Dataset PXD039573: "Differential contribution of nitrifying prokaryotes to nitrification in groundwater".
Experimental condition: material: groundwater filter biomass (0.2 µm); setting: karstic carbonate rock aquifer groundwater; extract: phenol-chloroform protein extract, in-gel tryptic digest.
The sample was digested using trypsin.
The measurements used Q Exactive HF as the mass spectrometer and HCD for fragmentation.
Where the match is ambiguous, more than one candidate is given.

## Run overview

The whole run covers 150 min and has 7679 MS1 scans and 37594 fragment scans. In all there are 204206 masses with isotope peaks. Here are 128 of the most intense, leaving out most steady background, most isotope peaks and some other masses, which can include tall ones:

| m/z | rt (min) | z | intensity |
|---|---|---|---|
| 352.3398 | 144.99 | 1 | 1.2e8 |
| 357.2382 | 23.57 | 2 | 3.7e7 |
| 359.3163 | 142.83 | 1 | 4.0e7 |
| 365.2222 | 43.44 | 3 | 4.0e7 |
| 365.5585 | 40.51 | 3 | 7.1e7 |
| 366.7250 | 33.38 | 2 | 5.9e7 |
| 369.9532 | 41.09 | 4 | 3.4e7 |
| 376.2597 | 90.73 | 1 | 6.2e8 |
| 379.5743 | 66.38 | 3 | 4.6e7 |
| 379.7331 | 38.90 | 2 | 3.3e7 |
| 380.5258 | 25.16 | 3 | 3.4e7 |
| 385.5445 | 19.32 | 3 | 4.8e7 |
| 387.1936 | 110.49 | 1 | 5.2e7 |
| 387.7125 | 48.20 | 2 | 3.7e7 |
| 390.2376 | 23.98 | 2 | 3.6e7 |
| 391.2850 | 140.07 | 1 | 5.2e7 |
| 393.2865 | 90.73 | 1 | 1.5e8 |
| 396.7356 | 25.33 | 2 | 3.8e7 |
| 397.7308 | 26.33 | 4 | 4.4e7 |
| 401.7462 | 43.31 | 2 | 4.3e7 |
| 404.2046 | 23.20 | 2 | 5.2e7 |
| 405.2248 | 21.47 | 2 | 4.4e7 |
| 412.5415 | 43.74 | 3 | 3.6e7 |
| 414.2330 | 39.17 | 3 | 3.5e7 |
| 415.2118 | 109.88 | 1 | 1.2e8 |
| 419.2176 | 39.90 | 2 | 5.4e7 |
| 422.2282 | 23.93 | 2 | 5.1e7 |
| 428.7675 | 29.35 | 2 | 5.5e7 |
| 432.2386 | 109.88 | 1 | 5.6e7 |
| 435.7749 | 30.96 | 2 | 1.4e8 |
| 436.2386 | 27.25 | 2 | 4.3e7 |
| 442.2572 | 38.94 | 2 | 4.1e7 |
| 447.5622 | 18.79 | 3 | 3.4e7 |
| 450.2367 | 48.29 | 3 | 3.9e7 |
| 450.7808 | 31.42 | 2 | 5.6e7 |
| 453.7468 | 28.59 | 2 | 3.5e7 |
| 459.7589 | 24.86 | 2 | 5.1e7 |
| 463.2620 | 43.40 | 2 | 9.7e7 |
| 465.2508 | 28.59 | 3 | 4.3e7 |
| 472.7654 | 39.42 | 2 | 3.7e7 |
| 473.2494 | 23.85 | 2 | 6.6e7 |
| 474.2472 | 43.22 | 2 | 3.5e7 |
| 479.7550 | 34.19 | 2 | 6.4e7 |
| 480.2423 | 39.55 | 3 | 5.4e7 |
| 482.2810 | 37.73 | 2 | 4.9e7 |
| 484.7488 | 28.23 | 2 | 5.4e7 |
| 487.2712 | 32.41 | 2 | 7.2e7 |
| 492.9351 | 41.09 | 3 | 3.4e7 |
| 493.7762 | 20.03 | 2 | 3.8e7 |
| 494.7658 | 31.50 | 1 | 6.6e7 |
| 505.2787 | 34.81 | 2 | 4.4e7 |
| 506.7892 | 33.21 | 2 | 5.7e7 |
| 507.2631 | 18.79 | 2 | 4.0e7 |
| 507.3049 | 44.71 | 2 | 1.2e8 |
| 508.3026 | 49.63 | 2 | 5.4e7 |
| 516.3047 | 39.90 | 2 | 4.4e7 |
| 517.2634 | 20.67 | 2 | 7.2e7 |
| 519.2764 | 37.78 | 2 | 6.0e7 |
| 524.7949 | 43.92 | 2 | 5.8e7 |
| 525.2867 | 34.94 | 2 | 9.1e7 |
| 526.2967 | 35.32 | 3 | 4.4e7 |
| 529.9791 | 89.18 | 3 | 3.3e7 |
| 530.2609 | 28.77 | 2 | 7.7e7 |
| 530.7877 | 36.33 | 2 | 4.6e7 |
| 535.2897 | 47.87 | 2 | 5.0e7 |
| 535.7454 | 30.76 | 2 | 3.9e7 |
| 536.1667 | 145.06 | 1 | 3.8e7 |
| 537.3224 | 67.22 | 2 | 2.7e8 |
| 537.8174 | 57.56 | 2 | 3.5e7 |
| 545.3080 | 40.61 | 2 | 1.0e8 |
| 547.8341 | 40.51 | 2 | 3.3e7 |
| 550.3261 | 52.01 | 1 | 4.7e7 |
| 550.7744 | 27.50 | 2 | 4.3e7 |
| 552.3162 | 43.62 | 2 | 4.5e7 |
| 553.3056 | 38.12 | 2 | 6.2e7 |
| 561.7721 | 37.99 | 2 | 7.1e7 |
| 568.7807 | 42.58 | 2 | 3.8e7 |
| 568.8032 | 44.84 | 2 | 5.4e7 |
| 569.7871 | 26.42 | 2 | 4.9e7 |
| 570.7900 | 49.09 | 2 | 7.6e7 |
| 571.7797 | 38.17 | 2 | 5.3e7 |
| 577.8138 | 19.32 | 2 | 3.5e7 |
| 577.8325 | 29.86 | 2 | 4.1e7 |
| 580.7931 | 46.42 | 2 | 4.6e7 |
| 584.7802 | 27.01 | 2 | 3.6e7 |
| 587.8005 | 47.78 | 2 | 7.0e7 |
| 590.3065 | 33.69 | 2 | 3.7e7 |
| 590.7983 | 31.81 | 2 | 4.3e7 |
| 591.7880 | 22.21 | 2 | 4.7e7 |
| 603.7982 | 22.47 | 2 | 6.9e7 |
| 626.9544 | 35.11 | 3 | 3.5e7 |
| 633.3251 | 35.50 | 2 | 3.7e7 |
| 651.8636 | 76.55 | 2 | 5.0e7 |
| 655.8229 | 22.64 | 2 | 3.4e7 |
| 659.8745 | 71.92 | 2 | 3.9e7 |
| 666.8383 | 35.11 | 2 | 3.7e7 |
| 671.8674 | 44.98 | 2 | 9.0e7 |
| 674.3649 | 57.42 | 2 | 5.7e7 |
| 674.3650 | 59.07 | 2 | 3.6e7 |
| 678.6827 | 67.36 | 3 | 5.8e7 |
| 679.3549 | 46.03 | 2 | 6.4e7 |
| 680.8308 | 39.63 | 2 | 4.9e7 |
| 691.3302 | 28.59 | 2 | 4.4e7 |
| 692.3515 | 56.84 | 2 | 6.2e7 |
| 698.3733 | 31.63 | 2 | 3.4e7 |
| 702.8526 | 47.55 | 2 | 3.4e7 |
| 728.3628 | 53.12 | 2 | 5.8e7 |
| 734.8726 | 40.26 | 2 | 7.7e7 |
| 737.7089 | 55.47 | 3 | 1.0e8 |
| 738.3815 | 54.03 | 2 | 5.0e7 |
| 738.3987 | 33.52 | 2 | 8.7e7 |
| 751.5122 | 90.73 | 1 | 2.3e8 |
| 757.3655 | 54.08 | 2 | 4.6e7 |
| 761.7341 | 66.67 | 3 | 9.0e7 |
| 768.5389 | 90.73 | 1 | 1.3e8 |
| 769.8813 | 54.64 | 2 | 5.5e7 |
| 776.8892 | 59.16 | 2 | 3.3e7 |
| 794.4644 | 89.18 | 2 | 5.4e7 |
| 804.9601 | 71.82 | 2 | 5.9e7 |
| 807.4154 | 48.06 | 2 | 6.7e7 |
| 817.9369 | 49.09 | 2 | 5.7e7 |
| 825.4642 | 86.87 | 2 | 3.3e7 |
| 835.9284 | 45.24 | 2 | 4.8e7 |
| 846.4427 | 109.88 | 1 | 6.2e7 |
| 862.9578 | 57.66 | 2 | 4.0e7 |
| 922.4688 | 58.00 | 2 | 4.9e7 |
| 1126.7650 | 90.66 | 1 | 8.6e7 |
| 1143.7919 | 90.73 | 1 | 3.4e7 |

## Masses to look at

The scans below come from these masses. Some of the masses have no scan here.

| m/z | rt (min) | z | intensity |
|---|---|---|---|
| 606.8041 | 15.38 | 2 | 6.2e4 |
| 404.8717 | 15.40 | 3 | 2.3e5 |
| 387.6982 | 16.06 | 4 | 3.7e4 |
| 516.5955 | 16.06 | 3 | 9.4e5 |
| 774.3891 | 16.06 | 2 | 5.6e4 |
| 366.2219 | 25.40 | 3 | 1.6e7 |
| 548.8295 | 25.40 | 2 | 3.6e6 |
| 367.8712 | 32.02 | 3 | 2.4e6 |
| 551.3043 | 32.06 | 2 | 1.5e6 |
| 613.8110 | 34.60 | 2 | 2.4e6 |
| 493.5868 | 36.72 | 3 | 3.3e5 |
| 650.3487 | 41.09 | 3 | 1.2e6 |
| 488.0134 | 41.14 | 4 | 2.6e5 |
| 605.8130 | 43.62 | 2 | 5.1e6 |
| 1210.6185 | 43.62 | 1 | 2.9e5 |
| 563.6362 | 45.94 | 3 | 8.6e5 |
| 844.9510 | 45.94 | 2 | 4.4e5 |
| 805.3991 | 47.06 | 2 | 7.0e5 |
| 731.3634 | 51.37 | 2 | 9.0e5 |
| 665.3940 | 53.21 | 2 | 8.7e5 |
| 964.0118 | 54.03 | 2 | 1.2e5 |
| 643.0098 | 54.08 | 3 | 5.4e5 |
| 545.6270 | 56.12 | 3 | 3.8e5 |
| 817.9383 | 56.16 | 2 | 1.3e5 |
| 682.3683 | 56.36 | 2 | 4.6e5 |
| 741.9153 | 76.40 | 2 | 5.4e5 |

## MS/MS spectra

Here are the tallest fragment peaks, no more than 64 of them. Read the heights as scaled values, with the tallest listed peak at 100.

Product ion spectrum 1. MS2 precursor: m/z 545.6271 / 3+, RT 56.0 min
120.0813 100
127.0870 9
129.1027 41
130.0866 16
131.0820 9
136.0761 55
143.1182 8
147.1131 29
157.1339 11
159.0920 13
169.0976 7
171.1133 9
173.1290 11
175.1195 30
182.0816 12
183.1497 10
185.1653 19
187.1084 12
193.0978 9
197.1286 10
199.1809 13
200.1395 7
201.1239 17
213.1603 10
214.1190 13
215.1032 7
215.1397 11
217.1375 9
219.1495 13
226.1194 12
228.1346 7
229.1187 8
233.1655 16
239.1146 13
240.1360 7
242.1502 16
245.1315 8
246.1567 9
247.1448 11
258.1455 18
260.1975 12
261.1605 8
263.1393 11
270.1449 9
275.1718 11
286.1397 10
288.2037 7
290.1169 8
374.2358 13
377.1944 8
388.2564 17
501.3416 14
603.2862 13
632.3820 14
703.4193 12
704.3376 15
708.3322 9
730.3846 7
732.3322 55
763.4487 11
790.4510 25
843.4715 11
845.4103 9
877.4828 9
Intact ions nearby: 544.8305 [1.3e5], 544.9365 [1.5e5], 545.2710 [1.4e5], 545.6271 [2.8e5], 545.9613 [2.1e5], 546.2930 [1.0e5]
Assignments:
m/z 147.1131: y_1
m/z 275.1718: y_2
m/z 388.2564: y_3
m/z 501.3416: y_4
m/z 632.3820: y_5
m/z 703.4193: y_6
m/z 790.4510: y_7
m/z 377.1944: b_3
m/z 603.2862: b_5
m/z 732.3322: b_6
m/z 845.4103: b_7
m/z 129.1027: y_1-H2O
m/z 130.0866: y_1-NH3
m/z 258.1455: y_2-NH3
m/z 193.0978: a_2
m/z 704.3376: a_6
m/z 290.1169: internal SAM
m/z 136.0761: Imm-Y
Candidates, best first:
1) GYRPEEISAMILQK - 99%

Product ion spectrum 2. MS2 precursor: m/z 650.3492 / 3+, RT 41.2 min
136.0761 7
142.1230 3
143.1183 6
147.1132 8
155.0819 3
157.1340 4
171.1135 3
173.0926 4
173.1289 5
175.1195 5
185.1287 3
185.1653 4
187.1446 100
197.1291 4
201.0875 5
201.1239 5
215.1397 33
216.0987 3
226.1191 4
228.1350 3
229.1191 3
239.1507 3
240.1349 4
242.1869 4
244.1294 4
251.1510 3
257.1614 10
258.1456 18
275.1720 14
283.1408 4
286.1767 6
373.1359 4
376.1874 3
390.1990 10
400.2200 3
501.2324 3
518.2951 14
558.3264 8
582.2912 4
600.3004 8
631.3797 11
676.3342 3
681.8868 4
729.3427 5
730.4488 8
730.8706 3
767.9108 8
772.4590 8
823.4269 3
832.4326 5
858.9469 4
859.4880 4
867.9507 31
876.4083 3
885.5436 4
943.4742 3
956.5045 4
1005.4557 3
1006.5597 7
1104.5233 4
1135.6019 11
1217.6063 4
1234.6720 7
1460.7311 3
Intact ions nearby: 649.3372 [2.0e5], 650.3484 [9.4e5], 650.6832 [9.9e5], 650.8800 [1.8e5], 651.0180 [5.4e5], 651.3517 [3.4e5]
Assignments:
m/z 147.1132: y_1
m/z 275.1720: y_2
m/z 390.1990: y_3
m/z 518.2951: y_4
m/z 631.3797: y_5
m/z 730.4488: y_6
m/z 859.4880: y_7
m/z 1006.5597: y_8
m/z 1135.6019: y_9
m/z 1234.6720: y_10
m/z 681.8868: y_11++
m/z 767.9108: y_13++
m/z 832.4326: y_14++
m/z 867.9507: y_15++
m/z 215.1397: b_2
m/z 286.1767: b_3
m/z 943.4742: b_9
m/z 257.1614: y_2-H2O
m/z 258.1456: y_2-NH3
m/z 823.4269: y_14-H2O++
m/z 858.9469: y_15-H2O++
m/z 197.1291: b_2-H2O
m/z 187.1446: a_2
m/z 157.1340: internal LA-CO
m/z 173.0926: internal AE-CO
m/z 185.1287: internal LA
m/z 201.0875: internal AE
m/z 201.1239: internal VE-CO
m/z 229.1191: internal VE
m/z 242.1869: internal IK
m/z 244.1294: internal DK
m/z 373.1359: internal AEGD
m/z 376.1874: internal VEF
m/z 400.2200: internal GDKV
Candidates, best first:
1) TLAEGDKVEFEVIKDQK - 99%

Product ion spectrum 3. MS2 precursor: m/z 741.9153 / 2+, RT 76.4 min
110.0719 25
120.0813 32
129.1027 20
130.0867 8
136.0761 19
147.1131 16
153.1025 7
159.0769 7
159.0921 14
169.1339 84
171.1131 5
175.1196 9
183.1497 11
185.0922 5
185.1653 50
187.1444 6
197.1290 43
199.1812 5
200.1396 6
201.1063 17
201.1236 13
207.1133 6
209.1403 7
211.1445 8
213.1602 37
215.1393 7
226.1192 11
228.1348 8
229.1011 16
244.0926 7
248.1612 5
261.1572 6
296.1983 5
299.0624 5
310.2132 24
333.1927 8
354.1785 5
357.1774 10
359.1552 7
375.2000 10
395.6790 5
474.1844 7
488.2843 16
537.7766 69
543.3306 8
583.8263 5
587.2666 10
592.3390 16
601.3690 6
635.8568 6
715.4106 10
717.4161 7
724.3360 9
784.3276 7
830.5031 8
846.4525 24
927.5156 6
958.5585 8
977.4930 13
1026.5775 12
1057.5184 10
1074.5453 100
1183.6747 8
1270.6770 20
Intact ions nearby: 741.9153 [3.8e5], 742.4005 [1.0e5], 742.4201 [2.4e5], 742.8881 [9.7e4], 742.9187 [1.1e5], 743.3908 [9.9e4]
Assignments:
m/z 147.1131: y_1
m/z 261.1572: y_3
m/z 375.2000: y_4
m/z 488.2843: y_5
m/z 601.3690: y_6
m/z 715.4106: y_7
m/z 846.4525: y_8
m/z 977.4930: y_9
m/z 1074.5453: y_10
m/z 537.7766: y_10++
m/z 1270.6770: y_12
m/z 213.1602: b_2
m/z 310.2132: b_3
m/z 129.1027: y_1-H2O
m/z 130.0867: y_1-NH3
m/z 1057.5184: y_10-NH3
m/z 185.1653: a_2
m/z 169.1339: internal PV-CO
m/z 183.1497: internal LP-CO
m/z 197.1290: internal PV
m/z 200.1396: internal NI-CO
m/z 201.1063: internal PM-CO
m/z 211.1445: internal LP
m/z 228.1348: internal NI
m/z 229.1011: internal PM
m/z 474.1844: internal PMMN
m/z 587.2666: internal PMMNI
Candidates, best first:
1) VLPVPMMNILNGGK - 99%

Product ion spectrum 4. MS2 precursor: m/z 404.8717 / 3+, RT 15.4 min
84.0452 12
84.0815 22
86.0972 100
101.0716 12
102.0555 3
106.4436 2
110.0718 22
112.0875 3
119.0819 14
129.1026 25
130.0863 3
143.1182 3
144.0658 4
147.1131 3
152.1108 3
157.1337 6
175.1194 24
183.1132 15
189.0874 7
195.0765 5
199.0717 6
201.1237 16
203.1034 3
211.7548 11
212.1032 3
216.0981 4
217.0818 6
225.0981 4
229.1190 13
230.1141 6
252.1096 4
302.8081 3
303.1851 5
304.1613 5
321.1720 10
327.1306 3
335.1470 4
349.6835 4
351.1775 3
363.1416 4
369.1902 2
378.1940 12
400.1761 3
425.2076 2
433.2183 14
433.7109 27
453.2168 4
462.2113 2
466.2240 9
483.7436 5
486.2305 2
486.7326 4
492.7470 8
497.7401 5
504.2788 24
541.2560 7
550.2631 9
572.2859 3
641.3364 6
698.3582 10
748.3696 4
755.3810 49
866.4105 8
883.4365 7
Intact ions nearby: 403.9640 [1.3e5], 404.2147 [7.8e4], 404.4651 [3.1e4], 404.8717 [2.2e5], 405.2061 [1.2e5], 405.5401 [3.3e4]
Assignments:
m/z 175.1194: y_1
m/z 304.1613: y_2
m/z 504.2788: y_4
m/z 641.3364: y_5
m/z 321.1720: y_5++
m/z 698.3582: y_6
m/z 349.6835: y_6++
m/z 755.3810: y_7
m/z 378.1940: y_7++
m/z 883.4365: y_8
m/z 492.7470: y_9++
m/z 550.2631: y_10++
m/z 229.1190: b_2
m/z 369.1902: y_7-H2O++
m/z 866.4105: y_8-NH3
m/z 433.2183: y_8-H2O++
m/z 433.7109: y_8-NH3++
m/z 483.7436: y_9-H2O++
m/z 541.2560: y_10-H2O++
m/z 201.1237: a_2
m/z 189.0874: internal DT-CO
m/z 199.0717: internal DT-H2O
m/z 212.1032: internal TQ-H2O
m/z 217.0818: internal DT
m/z 230.1141: internal TQ
m/z 252.1096: internal GGH
m/z 351.1775: internal GGHV
m/z 84.0452: Imm-E-H2O
m/z 86.0972: Imm-L/I
m/z 101.0716: Imm-Q
m/z 102.0555: Imm-E
m/z 110.0718: Imm-H
m/z 112.0875: Imm-R-NH3
Candidates, best first:
1) LDTQGGHVTER - 99%

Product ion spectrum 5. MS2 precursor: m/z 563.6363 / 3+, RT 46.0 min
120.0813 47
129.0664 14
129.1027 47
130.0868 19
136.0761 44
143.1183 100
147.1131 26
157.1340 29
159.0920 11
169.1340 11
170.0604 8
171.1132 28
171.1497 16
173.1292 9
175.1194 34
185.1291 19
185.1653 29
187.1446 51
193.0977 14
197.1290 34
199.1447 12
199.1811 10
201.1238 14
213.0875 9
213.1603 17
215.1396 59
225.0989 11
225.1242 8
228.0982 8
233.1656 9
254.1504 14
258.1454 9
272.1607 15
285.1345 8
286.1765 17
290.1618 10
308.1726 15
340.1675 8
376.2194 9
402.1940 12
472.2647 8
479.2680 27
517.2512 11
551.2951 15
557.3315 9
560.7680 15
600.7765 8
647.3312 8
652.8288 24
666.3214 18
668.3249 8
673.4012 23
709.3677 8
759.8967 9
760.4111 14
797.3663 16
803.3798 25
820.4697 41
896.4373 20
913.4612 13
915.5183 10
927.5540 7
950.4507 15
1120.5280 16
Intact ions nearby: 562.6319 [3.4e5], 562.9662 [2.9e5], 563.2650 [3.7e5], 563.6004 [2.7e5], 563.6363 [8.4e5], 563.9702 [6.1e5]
Assignments:
m/z 147.1131: y_1
m/z 376.2194: y_3
m/z 668.3249: y_5
m/z 797.3663: y_6
m/z 896.4373: y_7
m/z 517.2512: y_8++
m/z 1120.5280: y_9
m/z 560.7680: y_9++
m/z 652.8288: y_11++
m/z 709.3677: y_12++
m/z 759.8967: y_13++
m/z 171.1132: b_2
m/z 272.1607: b_3
m/z 129.1027: y_1-H2O
m/z 130.0868: y_1-NH3
m/z 258.1454: y_2-NH3
m/z 254.1504: b_3-H2O
m/z 143.1183: a_2
m/z 286.1765: internal TIA
m/z 136.0761: Imm-Y
Candidates, best first:
1) GITIAISHVEYETQK - 99%

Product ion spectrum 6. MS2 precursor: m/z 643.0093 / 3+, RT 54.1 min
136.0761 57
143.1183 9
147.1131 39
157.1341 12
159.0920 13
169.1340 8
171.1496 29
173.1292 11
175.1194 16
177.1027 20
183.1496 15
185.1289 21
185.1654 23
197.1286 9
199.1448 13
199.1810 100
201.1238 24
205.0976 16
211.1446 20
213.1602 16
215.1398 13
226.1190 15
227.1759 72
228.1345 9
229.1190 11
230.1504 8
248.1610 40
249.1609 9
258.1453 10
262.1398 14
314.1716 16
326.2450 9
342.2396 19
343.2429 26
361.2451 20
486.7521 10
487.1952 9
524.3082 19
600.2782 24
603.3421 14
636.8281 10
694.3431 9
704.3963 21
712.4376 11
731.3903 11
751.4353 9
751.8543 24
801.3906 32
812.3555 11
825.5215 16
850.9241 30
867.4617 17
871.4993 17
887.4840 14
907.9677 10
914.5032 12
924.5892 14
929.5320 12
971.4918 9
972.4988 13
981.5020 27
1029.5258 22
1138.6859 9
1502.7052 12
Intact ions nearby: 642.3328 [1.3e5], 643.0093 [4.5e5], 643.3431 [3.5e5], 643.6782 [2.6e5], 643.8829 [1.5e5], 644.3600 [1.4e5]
Assignments:
m/z 147.1131: y_1
m/z 248.1610: y_2
m/z 361.2451: y_3
m/z 524.3082: y_4
m/z 751.4353: y_6
m/z 914.5032: y_7
m/z 1029.5258: y_8
m/z 636.8281: y_10++
m/z 694.3431: y_11++
m/z 1502.7052: y_12
m/z 751.8543: y_12++
m/z 801.3906: y_13++
m/z 850.9241: y_14++
m/z 227.1759: b_2
m/z 326.2450: b_3
m/z 230.1504: y_2-H2O
m/z 199.1810: a_2
m/z 171.1496: internal VV-CO
m/z 185.1654: internal LV-CO
m/z 197.1286: internal LT-H2O
m/z 199.1448: internal VV
m/z 213.1602: internal LV
m/z 215.1398: internal LT
m/z 228.1345: internal NL
m/z 314.1716: internal VVD
m/z 136.0761: Imm-Y
Candidates, best first:
1) ILVVDDDKDYNLYLTK - 99%

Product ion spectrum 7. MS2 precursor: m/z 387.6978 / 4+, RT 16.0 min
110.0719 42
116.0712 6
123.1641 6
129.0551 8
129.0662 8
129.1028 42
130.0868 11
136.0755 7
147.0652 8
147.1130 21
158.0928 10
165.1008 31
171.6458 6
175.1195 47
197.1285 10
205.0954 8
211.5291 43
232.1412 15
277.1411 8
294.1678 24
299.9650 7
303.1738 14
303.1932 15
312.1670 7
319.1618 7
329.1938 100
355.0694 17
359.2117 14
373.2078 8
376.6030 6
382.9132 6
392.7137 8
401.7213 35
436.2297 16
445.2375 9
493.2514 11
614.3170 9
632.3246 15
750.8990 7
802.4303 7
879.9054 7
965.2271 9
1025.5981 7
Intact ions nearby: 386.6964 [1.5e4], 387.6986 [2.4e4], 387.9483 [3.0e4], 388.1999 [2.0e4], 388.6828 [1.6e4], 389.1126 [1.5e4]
Assignments:
m/z 175.1195: y_1
m/z 232.1412: y_2
m/z 329.1938: y_3
m/z 165.1008: y_3++
m/z 294.1678: b_2
m/z 632.3246: b_6
m/z 373.2078: b_7++
m/z 802.4303: b_8
m/z 401.7213: b_8++
m/z 445.2375: b_9++
m/z 158.0928: y_1-NH3
m/z 312.1670: y_3-NH3
m/z 277.1411: b_2-NH3
m/z 614.3170: b_6-H2O
m/z 392.7137: b_8-H2O++
m/z 436.2297: b_9-H2O++
m/z 493.2514: b_10-H2O++
m/z 110.0719: Imm-H
Candidates, best first:
1) HRPPGSIGSNTDPGR - 99%

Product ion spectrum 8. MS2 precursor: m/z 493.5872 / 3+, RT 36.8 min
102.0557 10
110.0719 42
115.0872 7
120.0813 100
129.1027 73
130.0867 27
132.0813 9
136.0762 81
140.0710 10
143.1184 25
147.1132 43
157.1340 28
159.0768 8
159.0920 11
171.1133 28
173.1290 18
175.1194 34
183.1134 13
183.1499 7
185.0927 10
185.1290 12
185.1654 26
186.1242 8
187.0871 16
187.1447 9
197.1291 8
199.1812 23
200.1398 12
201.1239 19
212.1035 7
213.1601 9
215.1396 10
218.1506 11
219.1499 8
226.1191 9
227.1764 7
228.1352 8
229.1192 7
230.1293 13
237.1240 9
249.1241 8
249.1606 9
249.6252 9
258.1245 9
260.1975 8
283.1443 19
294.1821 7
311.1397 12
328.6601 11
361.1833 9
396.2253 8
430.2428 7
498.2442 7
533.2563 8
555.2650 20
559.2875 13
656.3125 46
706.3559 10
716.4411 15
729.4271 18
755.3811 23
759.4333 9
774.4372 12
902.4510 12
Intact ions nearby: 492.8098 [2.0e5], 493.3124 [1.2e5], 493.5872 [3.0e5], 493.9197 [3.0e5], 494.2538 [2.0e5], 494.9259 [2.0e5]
Assignments:
m/z 175.1194: y_1
m/z 361.1833: y_3
m/z 498.2442: y_4
m/z 249.6252: y_4++
m/z 555.2650: y_5
m/z 656.3125: y_6
m/z 328.6601: y_6++
m/z 755.3811: y_7
m/z 902.4510: y_8
m/z 533.2563: y_9++
m/z 212.1035: b_2-H2O
m/z 283.1443: b_3-H2O
m/z 396.2253: b_4-H2O
m/z 559.2875: b_5-H2O
m/z 706.3559: b_6-H2O
m/z 157.1340: internal AI-CO
m/z 159.0768: internal TG
m/z 173.1290: internal VT-CO
m/z 183.1134: internal VT-H2O
m/z 185.1290: internal AI
m/z 201.1239: internal VT
m/z 311.1397: internal YF
m/z 102.0557: Imm-E
m/z 110.0719: Imm-H
m/z 120.0813: Imm-F
m/z 136.0762: Imm-Y
Candidates, best first:
1) QTAIYFVTGHGER - 99%

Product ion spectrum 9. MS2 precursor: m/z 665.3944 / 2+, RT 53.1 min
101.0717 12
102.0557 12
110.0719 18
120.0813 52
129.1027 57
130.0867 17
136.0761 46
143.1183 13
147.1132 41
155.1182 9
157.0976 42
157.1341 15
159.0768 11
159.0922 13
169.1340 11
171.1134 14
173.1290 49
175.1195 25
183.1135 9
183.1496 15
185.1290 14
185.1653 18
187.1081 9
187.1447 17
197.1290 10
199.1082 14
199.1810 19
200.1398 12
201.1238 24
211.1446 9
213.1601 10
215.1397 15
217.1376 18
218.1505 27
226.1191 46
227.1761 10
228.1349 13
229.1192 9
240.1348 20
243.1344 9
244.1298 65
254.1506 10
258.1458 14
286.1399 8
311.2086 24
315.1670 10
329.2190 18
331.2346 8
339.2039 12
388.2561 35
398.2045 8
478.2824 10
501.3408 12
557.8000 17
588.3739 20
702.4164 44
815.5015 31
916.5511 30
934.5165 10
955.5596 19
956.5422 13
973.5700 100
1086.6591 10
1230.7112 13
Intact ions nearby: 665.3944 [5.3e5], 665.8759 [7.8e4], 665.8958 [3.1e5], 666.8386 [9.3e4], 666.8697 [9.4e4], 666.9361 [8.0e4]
Assignments:
m/z 147.1132: y_1
m/z 218.1505: y_2
m/z 331.2346: y_3
m/z 388.2561: y_4
m/z 501.3408: y_5
m/z 588.3739: y_6
m/z 702.4164: y_7
m/z 815.5015: y_8
m/z 916.5511: y_9
m/z 973.5700: y_10
m/z 1086.6591: y_11
m/z 1230.7112: y_13
m/z 157.0976: b_2
m/z 244.1298: b_3
m/z 130.0867: y_1-NH3
m/z 200.1398: y_2-H2O
m/z 201.1238: y_2-NH3
m/z 955.5596: y_10-H2O
m/z 956.5422: y_10-NH3
m/z 478.2824: y_10-H2O++
m/z 226.1191: b_3-H2O
m/z 339.2039: b_4-H2O
m/z 129.1027: a_2
m/z 143.1183: internal LG-CO
m/z 157.1341: internal LA-CO
m/z 159.0768: internal GT
m/z 171.1134: internal LG
m/z 185.1290: internal LA
m/z 187.1447: internal TL-CO
m/z 197.1290: internal TL-H2O
m/z 215.1397: internal TL
m/z 228.1349: internal LN
m/z 240.1348: internal GSL-H2O
m/z 258.1458: internal GSL
m/z 315.1670: internal LNS
Candidates, best first:
1) VGSLGTLNSLGLAK - 99%

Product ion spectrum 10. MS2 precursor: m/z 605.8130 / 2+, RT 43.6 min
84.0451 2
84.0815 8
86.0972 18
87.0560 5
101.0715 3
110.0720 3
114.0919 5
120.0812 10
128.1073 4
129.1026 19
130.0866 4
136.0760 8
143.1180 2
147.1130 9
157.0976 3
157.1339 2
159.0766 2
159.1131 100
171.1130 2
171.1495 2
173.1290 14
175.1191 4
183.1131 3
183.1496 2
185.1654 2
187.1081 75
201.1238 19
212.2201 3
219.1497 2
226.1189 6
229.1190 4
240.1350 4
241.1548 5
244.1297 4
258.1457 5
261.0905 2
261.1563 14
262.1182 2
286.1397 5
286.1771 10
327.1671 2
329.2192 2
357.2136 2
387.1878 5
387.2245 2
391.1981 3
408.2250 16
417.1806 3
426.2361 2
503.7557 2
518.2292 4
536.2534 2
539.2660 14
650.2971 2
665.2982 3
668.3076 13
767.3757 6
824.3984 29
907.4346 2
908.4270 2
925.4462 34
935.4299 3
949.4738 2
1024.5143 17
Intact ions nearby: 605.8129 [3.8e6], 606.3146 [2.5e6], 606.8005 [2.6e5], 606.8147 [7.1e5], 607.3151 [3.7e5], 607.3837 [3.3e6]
Assignments:
m/z 147.1130: y_1
m/z 261.1563: y_2
m/z 408.2250: y_3
m/z 539.2660: y_4
m/z 668.3076: y_5
m/z 767.3757: y_6
m/z 824.3984: y_7
m/z 925.4462: y_8
m/z 1024.5143: y_9
m/z 187.1081: b_2
m/z 286.1771: b_3
m/z 387.2245: b_4
m/z 129.1026: y_1-H2O
m/z 130.0866: y_1-NH3
m/z 244.1297: y_2-NH3
m/z 391.1981: y_3-NH3
m/z 650.2971: y_5-H2O
m/z 907.4346: y_8-H2O
m/z 908.4270: y_8-NH3
m/z 503.7557: y_9-H2O++
m/z 426.2361: b_5-H2O
m/z 159.1131: a_2
m/z 157.0976: internal GV
m/z 159.0766: internal TG
m/z 173.1290: internal VT-CO
m/z 183.1131: internal VT-H2O
m/z 201.1238: internal VT
m/z 229.1190: internal VE
m/z 240.1350: internal VTG-H2O
m/z 258.1457: internal VTG
m/z 261.0905: internal EM
m/z 262.1182: internal FN
m/z 286.1397: internal GVE
m/z 357.2136: internal VVTG
m/z 387.1878: internal TGVE
m/z 417.1806: internal GVEM
m/z 84.0451: Imm-E-H2O
m/z 84.0815: Imm-K-NH3
m/z 87.0560: Imm-N
m/z 120.0812: Imm-F
Candidates, best first:
1) SVVTGVEMFNK - 99%

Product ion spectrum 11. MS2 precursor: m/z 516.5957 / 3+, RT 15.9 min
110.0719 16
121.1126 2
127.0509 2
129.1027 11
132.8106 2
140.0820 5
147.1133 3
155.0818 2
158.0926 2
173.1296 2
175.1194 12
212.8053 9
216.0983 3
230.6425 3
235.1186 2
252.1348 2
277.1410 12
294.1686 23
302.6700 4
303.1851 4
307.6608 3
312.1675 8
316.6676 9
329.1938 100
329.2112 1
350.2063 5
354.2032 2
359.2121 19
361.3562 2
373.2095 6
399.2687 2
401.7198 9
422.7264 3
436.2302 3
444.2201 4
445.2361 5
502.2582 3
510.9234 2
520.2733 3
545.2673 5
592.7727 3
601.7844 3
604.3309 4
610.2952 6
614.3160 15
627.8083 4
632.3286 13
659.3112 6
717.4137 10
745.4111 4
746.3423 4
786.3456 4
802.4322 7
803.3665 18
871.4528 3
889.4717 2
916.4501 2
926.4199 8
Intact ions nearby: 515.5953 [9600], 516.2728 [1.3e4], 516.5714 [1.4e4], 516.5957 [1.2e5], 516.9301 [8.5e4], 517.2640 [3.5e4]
Same neutral mass as scan 7, in a different charge state and at about the same time. Recurring here: scan 7's b_2, b_6, b_7++, b_8, b_8++, b_9++, y_1 and y_3.
Assignments:
m/z 175.1194: y_1
m/z 329.1938: y_3
m/z 444.2201: y_4
m/z 545.2673: y_5
m/z 659.3112: y_6
m/z 746.3423: y_7
m/z 803.3665: y_8
m/z 916.4501: y_9
m/z 627.8083: y_13++
m/z 294.1686: b_2
m/z 632.3286: b_6
m/z 316.6676: b_6++
m/z 745.4111: b_7
m/z 373.2095: b_7++
m/z 802.4322: b_8
m/z 401.7198: b_8++
m/z 889.4717: b_9
m/z 445.2361: b_9++
m/z 502.2582: b_10++
m/z 610.2952: b_12++
m/z 158.0926: y_1-NH3
m/z 312.1675: y_3-NH3
m/z 786.3456: y_8-NH3
m/z 277.1410: b_2-NH3
m/z 614.3160: b_6-H2O
m/z 307.6608: b_6-H2O++
m/z 871.4528: b_9-H2O
m/z 436.2302: b_9-H2O++
m/z 601.7844: b_12-NH3++
m/z 604.3309: a_6
m/z 717.4137: a_7
m/z 510.9234: precursor-NH3+++
m/z 155.0818: internal PG
m/z 216.0983: internal NT
m/z 252.1348: internal PPG
m/z 110.0719: Imm-H
Candidates, best first:
1) HRPPGSIGSNTDPGR - 99%

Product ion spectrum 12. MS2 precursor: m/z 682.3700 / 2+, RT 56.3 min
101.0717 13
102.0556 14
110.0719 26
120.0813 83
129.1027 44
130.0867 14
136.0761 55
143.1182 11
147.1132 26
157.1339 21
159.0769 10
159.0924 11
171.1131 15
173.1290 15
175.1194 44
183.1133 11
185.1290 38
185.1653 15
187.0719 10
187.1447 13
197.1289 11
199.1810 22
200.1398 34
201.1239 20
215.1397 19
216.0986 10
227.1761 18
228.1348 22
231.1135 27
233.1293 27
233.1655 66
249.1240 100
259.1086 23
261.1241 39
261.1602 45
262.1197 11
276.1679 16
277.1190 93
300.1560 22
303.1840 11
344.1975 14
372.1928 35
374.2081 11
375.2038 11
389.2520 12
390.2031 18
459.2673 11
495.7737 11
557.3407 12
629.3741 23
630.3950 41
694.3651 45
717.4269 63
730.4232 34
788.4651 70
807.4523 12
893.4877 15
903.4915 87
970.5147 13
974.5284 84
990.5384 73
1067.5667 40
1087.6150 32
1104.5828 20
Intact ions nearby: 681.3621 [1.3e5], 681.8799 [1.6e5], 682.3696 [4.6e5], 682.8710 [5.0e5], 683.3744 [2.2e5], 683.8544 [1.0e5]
Assignments:
m/z 175.1194: y_1
m/z 276.1679: y_2
m/z 389.2520: y_3
m/z 630.3950: y_6
m/z 717.4269: y_7
m/z 788.4651: y_8
m/z 903.4915: y_9
m/z 974.5284: y_10
m/z 1087.6150: y_11
m/z 277.1190: b_2
m/z 390.2031: b_3
m/z 259.1086: b_2-H2O
m/z 372.1928: b_3-H2O
m/z 102.0556: a_1
m/z 249.1240: a_2
m/z 157.1339: internal LA-CO
m/z 159.0769: internal AS
m/z 185.1290: internal LA
m/z 187.0719: internal AD
m/z 187.1447: internal LT-CO
m/z 197.1289: internal LT-H2O
m/z 199.1810: internal LL-CO
m/z 215.1397: internal LT
m/z 216.0986: internal ASG
m/z 227.1761: internal LL
m/z 233.1655: internal FL-CO
m/z 261.1602: internal FL
m/z 300.1560: internal LAD
m/z 120.0813: Imm-F
Candidates, best first:
1) EFLADASGALLTR - 99%

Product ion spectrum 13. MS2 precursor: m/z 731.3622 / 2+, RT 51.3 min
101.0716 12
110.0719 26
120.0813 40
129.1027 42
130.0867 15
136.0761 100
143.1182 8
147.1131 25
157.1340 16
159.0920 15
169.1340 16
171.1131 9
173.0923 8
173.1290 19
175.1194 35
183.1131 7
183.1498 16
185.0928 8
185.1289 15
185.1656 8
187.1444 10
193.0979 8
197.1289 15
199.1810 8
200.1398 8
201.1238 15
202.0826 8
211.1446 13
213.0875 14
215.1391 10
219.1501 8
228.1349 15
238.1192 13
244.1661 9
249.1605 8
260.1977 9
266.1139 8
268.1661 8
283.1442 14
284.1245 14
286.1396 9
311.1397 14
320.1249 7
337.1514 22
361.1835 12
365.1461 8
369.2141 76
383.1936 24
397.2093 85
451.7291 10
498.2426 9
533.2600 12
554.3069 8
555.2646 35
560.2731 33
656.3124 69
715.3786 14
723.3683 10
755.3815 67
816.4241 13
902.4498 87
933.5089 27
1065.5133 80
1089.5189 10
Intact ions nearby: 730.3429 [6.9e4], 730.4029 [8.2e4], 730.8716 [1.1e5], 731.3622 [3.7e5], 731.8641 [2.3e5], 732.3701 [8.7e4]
Against scan 8, the neutral mass is about 17.03 Da lighter. The peaks in common include scan 8's y_1, y_3, y_4, y_5, y_6, y_7, y_8 and y_9++.
Assignments:
m/z 175.1194: y_1
m/z 361.1835: y_3
m/z 498.2426: y_4
m/z 555.2646: y_5
m/z 656.3124: y_6
m/z 755.3815: y_7
m/z 902.4498: y_8
m/z 451.7291: y_8++
m/z 1065.5133: y_9
m/z 533.2600: y_9++
m/z 213.0875: b_2
m/z 284.1245: b_3
m/z 397.2093: b_4
m/z 560.2731: b_5
m/z 266.1139: b_3-H2O
m/z 185.0928: a_2
m/z 369.2141: a_4
m/z 157.1340: internal AI-CO
m/z 173.0923: internal TA
m/z 173.1290: internal VT-CO
m/z 183.1131: internal VT-H2O
m/z 185.1289: internal AI
m/z 201.1238: internal VT
m/z 283.1442: internal YF-CO
m/z 311.1397: internal YF
m/z 101.0716: Imm-Q
m/z 110.0719: Imm-H
m/z 120.0813: Imm-F
m/z 136.0761: Imm-Y
Candidates, best first:
1) [Gln->pyro-Glu]-QTAIYFVTGHGER - 99%

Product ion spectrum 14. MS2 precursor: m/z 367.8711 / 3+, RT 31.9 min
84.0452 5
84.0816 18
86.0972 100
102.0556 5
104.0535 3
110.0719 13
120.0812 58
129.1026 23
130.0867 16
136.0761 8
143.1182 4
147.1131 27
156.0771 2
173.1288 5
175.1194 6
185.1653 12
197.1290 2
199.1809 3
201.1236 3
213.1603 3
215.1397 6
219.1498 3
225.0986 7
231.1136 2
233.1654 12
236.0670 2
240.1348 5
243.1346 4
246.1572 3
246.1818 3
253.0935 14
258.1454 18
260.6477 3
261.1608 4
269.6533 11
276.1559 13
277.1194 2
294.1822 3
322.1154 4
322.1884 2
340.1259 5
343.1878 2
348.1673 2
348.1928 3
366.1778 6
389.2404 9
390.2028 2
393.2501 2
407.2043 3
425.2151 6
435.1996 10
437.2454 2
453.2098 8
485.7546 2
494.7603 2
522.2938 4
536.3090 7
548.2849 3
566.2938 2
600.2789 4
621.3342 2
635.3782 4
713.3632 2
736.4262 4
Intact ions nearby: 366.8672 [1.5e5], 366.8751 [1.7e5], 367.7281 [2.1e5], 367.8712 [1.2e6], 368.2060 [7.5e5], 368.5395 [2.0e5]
Assignments:
m/z 147.1131: y_1
m/z 276.1559: y_2
m/z 389.2404: y_3
m/z 536.3090: y_4
m/z 736.4262: y_6
m/z 437.2454: y_7++
m/z 494.7603: y_8++
m/z 366.1778: b_3
m/z 453.2098: b_4
m/z 566.2938: b_5
m/z 713.3632: b_6
m/z 129.1026: y_1-H2O
m/z 130.0867: y_1-NH3
m/z 258.1454: y_2-H2O
m/z 485.7546: y_8-H2O++
m/z 348.1673: b_3-H2O
m/z 435.1996: b_4-H2O
m/z 548.2849: b_5-H2O
m/z 201.1236: a_2
m/z 425.2151: a_4
m/z 215.1397: internal IE-CO
m/z 225.0986: internal HS
m/z 233.1654: internal IF-CO
m/z 243.1346: internal IE
m/z 253.0935: internal DH
m/z 261.1608: internal IF
m/z 322.1154: internal DHS-H2O
m/z 340.1259: internal DHS
m/z 348.1928: internal SIF
m/z 390.2028: internal FIE
m/z 84.0452: Imm-E-H2O
m/z 84.0816: Imm-K-NH3
m/z 86.0972: Imm-L/I
m/z 102.0556: Imm-E
m/z 110.0719: Imm-H
m/z 120.0812: Imm-F
Candidates, best first:
1) LDHSIFIEK - 99%

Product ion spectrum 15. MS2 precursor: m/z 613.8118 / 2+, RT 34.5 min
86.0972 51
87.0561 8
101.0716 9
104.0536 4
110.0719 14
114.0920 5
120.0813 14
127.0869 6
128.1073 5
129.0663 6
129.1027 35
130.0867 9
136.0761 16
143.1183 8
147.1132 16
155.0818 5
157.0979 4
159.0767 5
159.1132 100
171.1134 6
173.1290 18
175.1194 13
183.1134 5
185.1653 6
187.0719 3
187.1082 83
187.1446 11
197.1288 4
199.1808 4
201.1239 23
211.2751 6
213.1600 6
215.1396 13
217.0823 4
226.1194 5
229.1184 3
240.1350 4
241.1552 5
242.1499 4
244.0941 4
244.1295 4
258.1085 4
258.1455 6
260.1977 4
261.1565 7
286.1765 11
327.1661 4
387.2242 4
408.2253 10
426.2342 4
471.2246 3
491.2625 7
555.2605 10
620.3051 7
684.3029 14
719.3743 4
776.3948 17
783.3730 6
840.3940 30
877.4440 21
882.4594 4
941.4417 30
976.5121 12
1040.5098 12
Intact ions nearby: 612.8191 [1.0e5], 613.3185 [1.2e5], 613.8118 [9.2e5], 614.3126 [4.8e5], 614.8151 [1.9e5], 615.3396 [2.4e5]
Relative to scan 10, this peptide measures about 16.00 Da heavier. The peaks in common include scan 10's b_2, b_3, b_4, y_1, y_2 and y_3. Moved by the same mass: that scan's y_4 to 555.2605, y_5 to 684.3029, y_6 to 783.3730, y_7 to 840.3940, y_8 to 941.4417.
Assignments:
m/z 147.1132: y_1
m/z 261.1565: y_2
m/z 408.2253: y_3
m/z 555.2605: y_4
m/z 684.3029: y_5
m/z 783.3730: y_6
m/z 840.3940: y_7
m/z 941.4417: y_8
m/z 471.2246: y_8++
m/z 1040.5098: y_9
m/z 187.1082: b_2
m/z 286.1765: b_3
m/z 387.2242: b_4
m/z 129.1027: y_1-H2O
m/z 130.0867: y_1-NH3
m/z 244.1295: y_2-NH3
m/z 491.2625: y_4-CH4SO
m/z 620.3051: y_5-CH4SO
m/z 719.3743: y_6-CH4SO
m/z 776.3948: y_7-CH4SO
m/z 877.4440: y_8-CH4SO
m/z 976.5121: y_9-CH4SO
m/z 426.2342: b_5-H2O
m/z 159.1132: a_2
m/z 157.0979: internal GV
m/z 159.0767: internal TG
m/z 173.1290: internal VT-CO
m/z 183.1134: internal VT-H2O
m/z 201.1239: internal VT
m/z 229.1184: internal VE
m/z 240.1350: internal VTG-H2O
m/z 258.1455: internal VTG
m/z 87.0561: Imm-N
m/z 104.0536: Imm-M
m/z 120.0813: Imm-F
Candidates, best first:
1) SVVTGVEM[Oxidation]FNK - 99%

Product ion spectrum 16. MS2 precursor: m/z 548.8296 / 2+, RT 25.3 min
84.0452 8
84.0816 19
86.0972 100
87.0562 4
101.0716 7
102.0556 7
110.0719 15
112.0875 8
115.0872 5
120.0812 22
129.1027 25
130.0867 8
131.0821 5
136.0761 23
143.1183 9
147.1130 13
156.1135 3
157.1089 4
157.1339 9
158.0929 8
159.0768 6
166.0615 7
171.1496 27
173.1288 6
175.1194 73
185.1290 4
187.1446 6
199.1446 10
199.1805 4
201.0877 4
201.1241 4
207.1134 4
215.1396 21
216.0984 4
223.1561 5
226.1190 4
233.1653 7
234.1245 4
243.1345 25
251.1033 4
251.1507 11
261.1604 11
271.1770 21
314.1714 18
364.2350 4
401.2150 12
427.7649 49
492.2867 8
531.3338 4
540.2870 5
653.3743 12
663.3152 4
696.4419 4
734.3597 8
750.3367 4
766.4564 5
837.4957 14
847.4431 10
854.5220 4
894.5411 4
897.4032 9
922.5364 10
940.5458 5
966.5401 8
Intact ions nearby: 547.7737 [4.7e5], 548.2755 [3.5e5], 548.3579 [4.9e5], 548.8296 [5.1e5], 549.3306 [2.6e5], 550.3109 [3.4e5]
Assignments:
m/z 175.1194: y_1
m/z 401.2150: y_3
m/z 854.5220: y_7
m/z 427.7649: y_7++
m/z 492.2867: y_8++
m/z 243.1345: b_2
m/z 314.1714: b_3
m/z 696.4419: b_6
m/z 922.5364: b_8
m/z 157.1089: y_1-H2O
m/z 158.0929: y_1-NH3
m/z 540.2870: y_4-NH3
m/z 653.3743: y_5-NH3
m/z 766.4564: y_6-NH3
m/z 837.4957: y_7-NH3
m/z 966.5401: y_8-NH3
m/z 215.1396: a_2
m/z 894.5411: a_8
m/z 157.1339: internal AI-CO
m/z 185.1290: internal AI
m/z 201.0877: internal EA
m/z 84.0452: Imm-E-H2O
m/z 86.0972: Imm-L/I
m/z 102.0556: Imm-E
m/z 112.0875: Imm-R-NH3
Candidates, best first:
1) IEAIIRPER - 95%

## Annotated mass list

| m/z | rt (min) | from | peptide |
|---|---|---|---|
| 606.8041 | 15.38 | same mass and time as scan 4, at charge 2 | LDTQGGHVTER |
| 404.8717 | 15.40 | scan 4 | LDTQGGHVTER |
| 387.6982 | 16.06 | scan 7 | HRPPGSIGSNTDPGR |
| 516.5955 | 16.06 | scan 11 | HRPPGSIGSNTDPGR |
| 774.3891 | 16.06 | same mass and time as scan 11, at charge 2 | HRPPGSIGSNTDPGR |
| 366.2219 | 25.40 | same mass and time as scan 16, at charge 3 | IEAIIRPER |
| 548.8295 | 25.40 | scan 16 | IEAIIRPER |
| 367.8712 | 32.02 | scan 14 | LDHSIFIEK |
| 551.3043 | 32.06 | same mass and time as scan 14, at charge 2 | LDHSIFIEK |
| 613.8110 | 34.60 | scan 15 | SVVTGVEM[Oxidation]FNK |
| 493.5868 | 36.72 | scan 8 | QTAIYFVTGHGER |
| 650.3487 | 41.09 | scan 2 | TLAEGDKVEFEVIKDQK |
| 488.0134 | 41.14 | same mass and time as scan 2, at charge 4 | TLAEGDKVEFEVIKDQK |
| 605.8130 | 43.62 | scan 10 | SVVTGVEMFNK |
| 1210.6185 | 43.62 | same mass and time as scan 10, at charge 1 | SVVTGVEMFNK |
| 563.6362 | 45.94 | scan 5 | GITIAISHVEYETQK |
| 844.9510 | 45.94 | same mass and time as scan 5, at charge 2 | GITIAISHVEYETQK |
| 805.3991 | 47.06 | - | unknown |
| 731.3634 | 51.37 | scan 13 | [Gln->pyro-Glu]-QTAIYFVTGHGER |
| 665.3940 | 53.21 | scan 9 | VGSLGTLNSLGLAK |
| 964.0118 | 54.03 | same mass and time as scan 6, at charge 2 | ILVVDDDKDYNLYLTK |
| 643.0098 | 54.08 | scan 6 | ILVVDDDKDYNLYLTK |
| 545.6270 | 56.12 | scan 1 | GYRPEEISAMILQK |
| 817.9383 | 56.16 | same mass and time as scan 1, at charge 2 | GYRPEEISAMILQK |
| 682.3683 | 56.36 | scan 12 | EFLADASGALLTR |
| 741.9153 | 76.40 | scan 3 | VLPVPMMNILNGGK |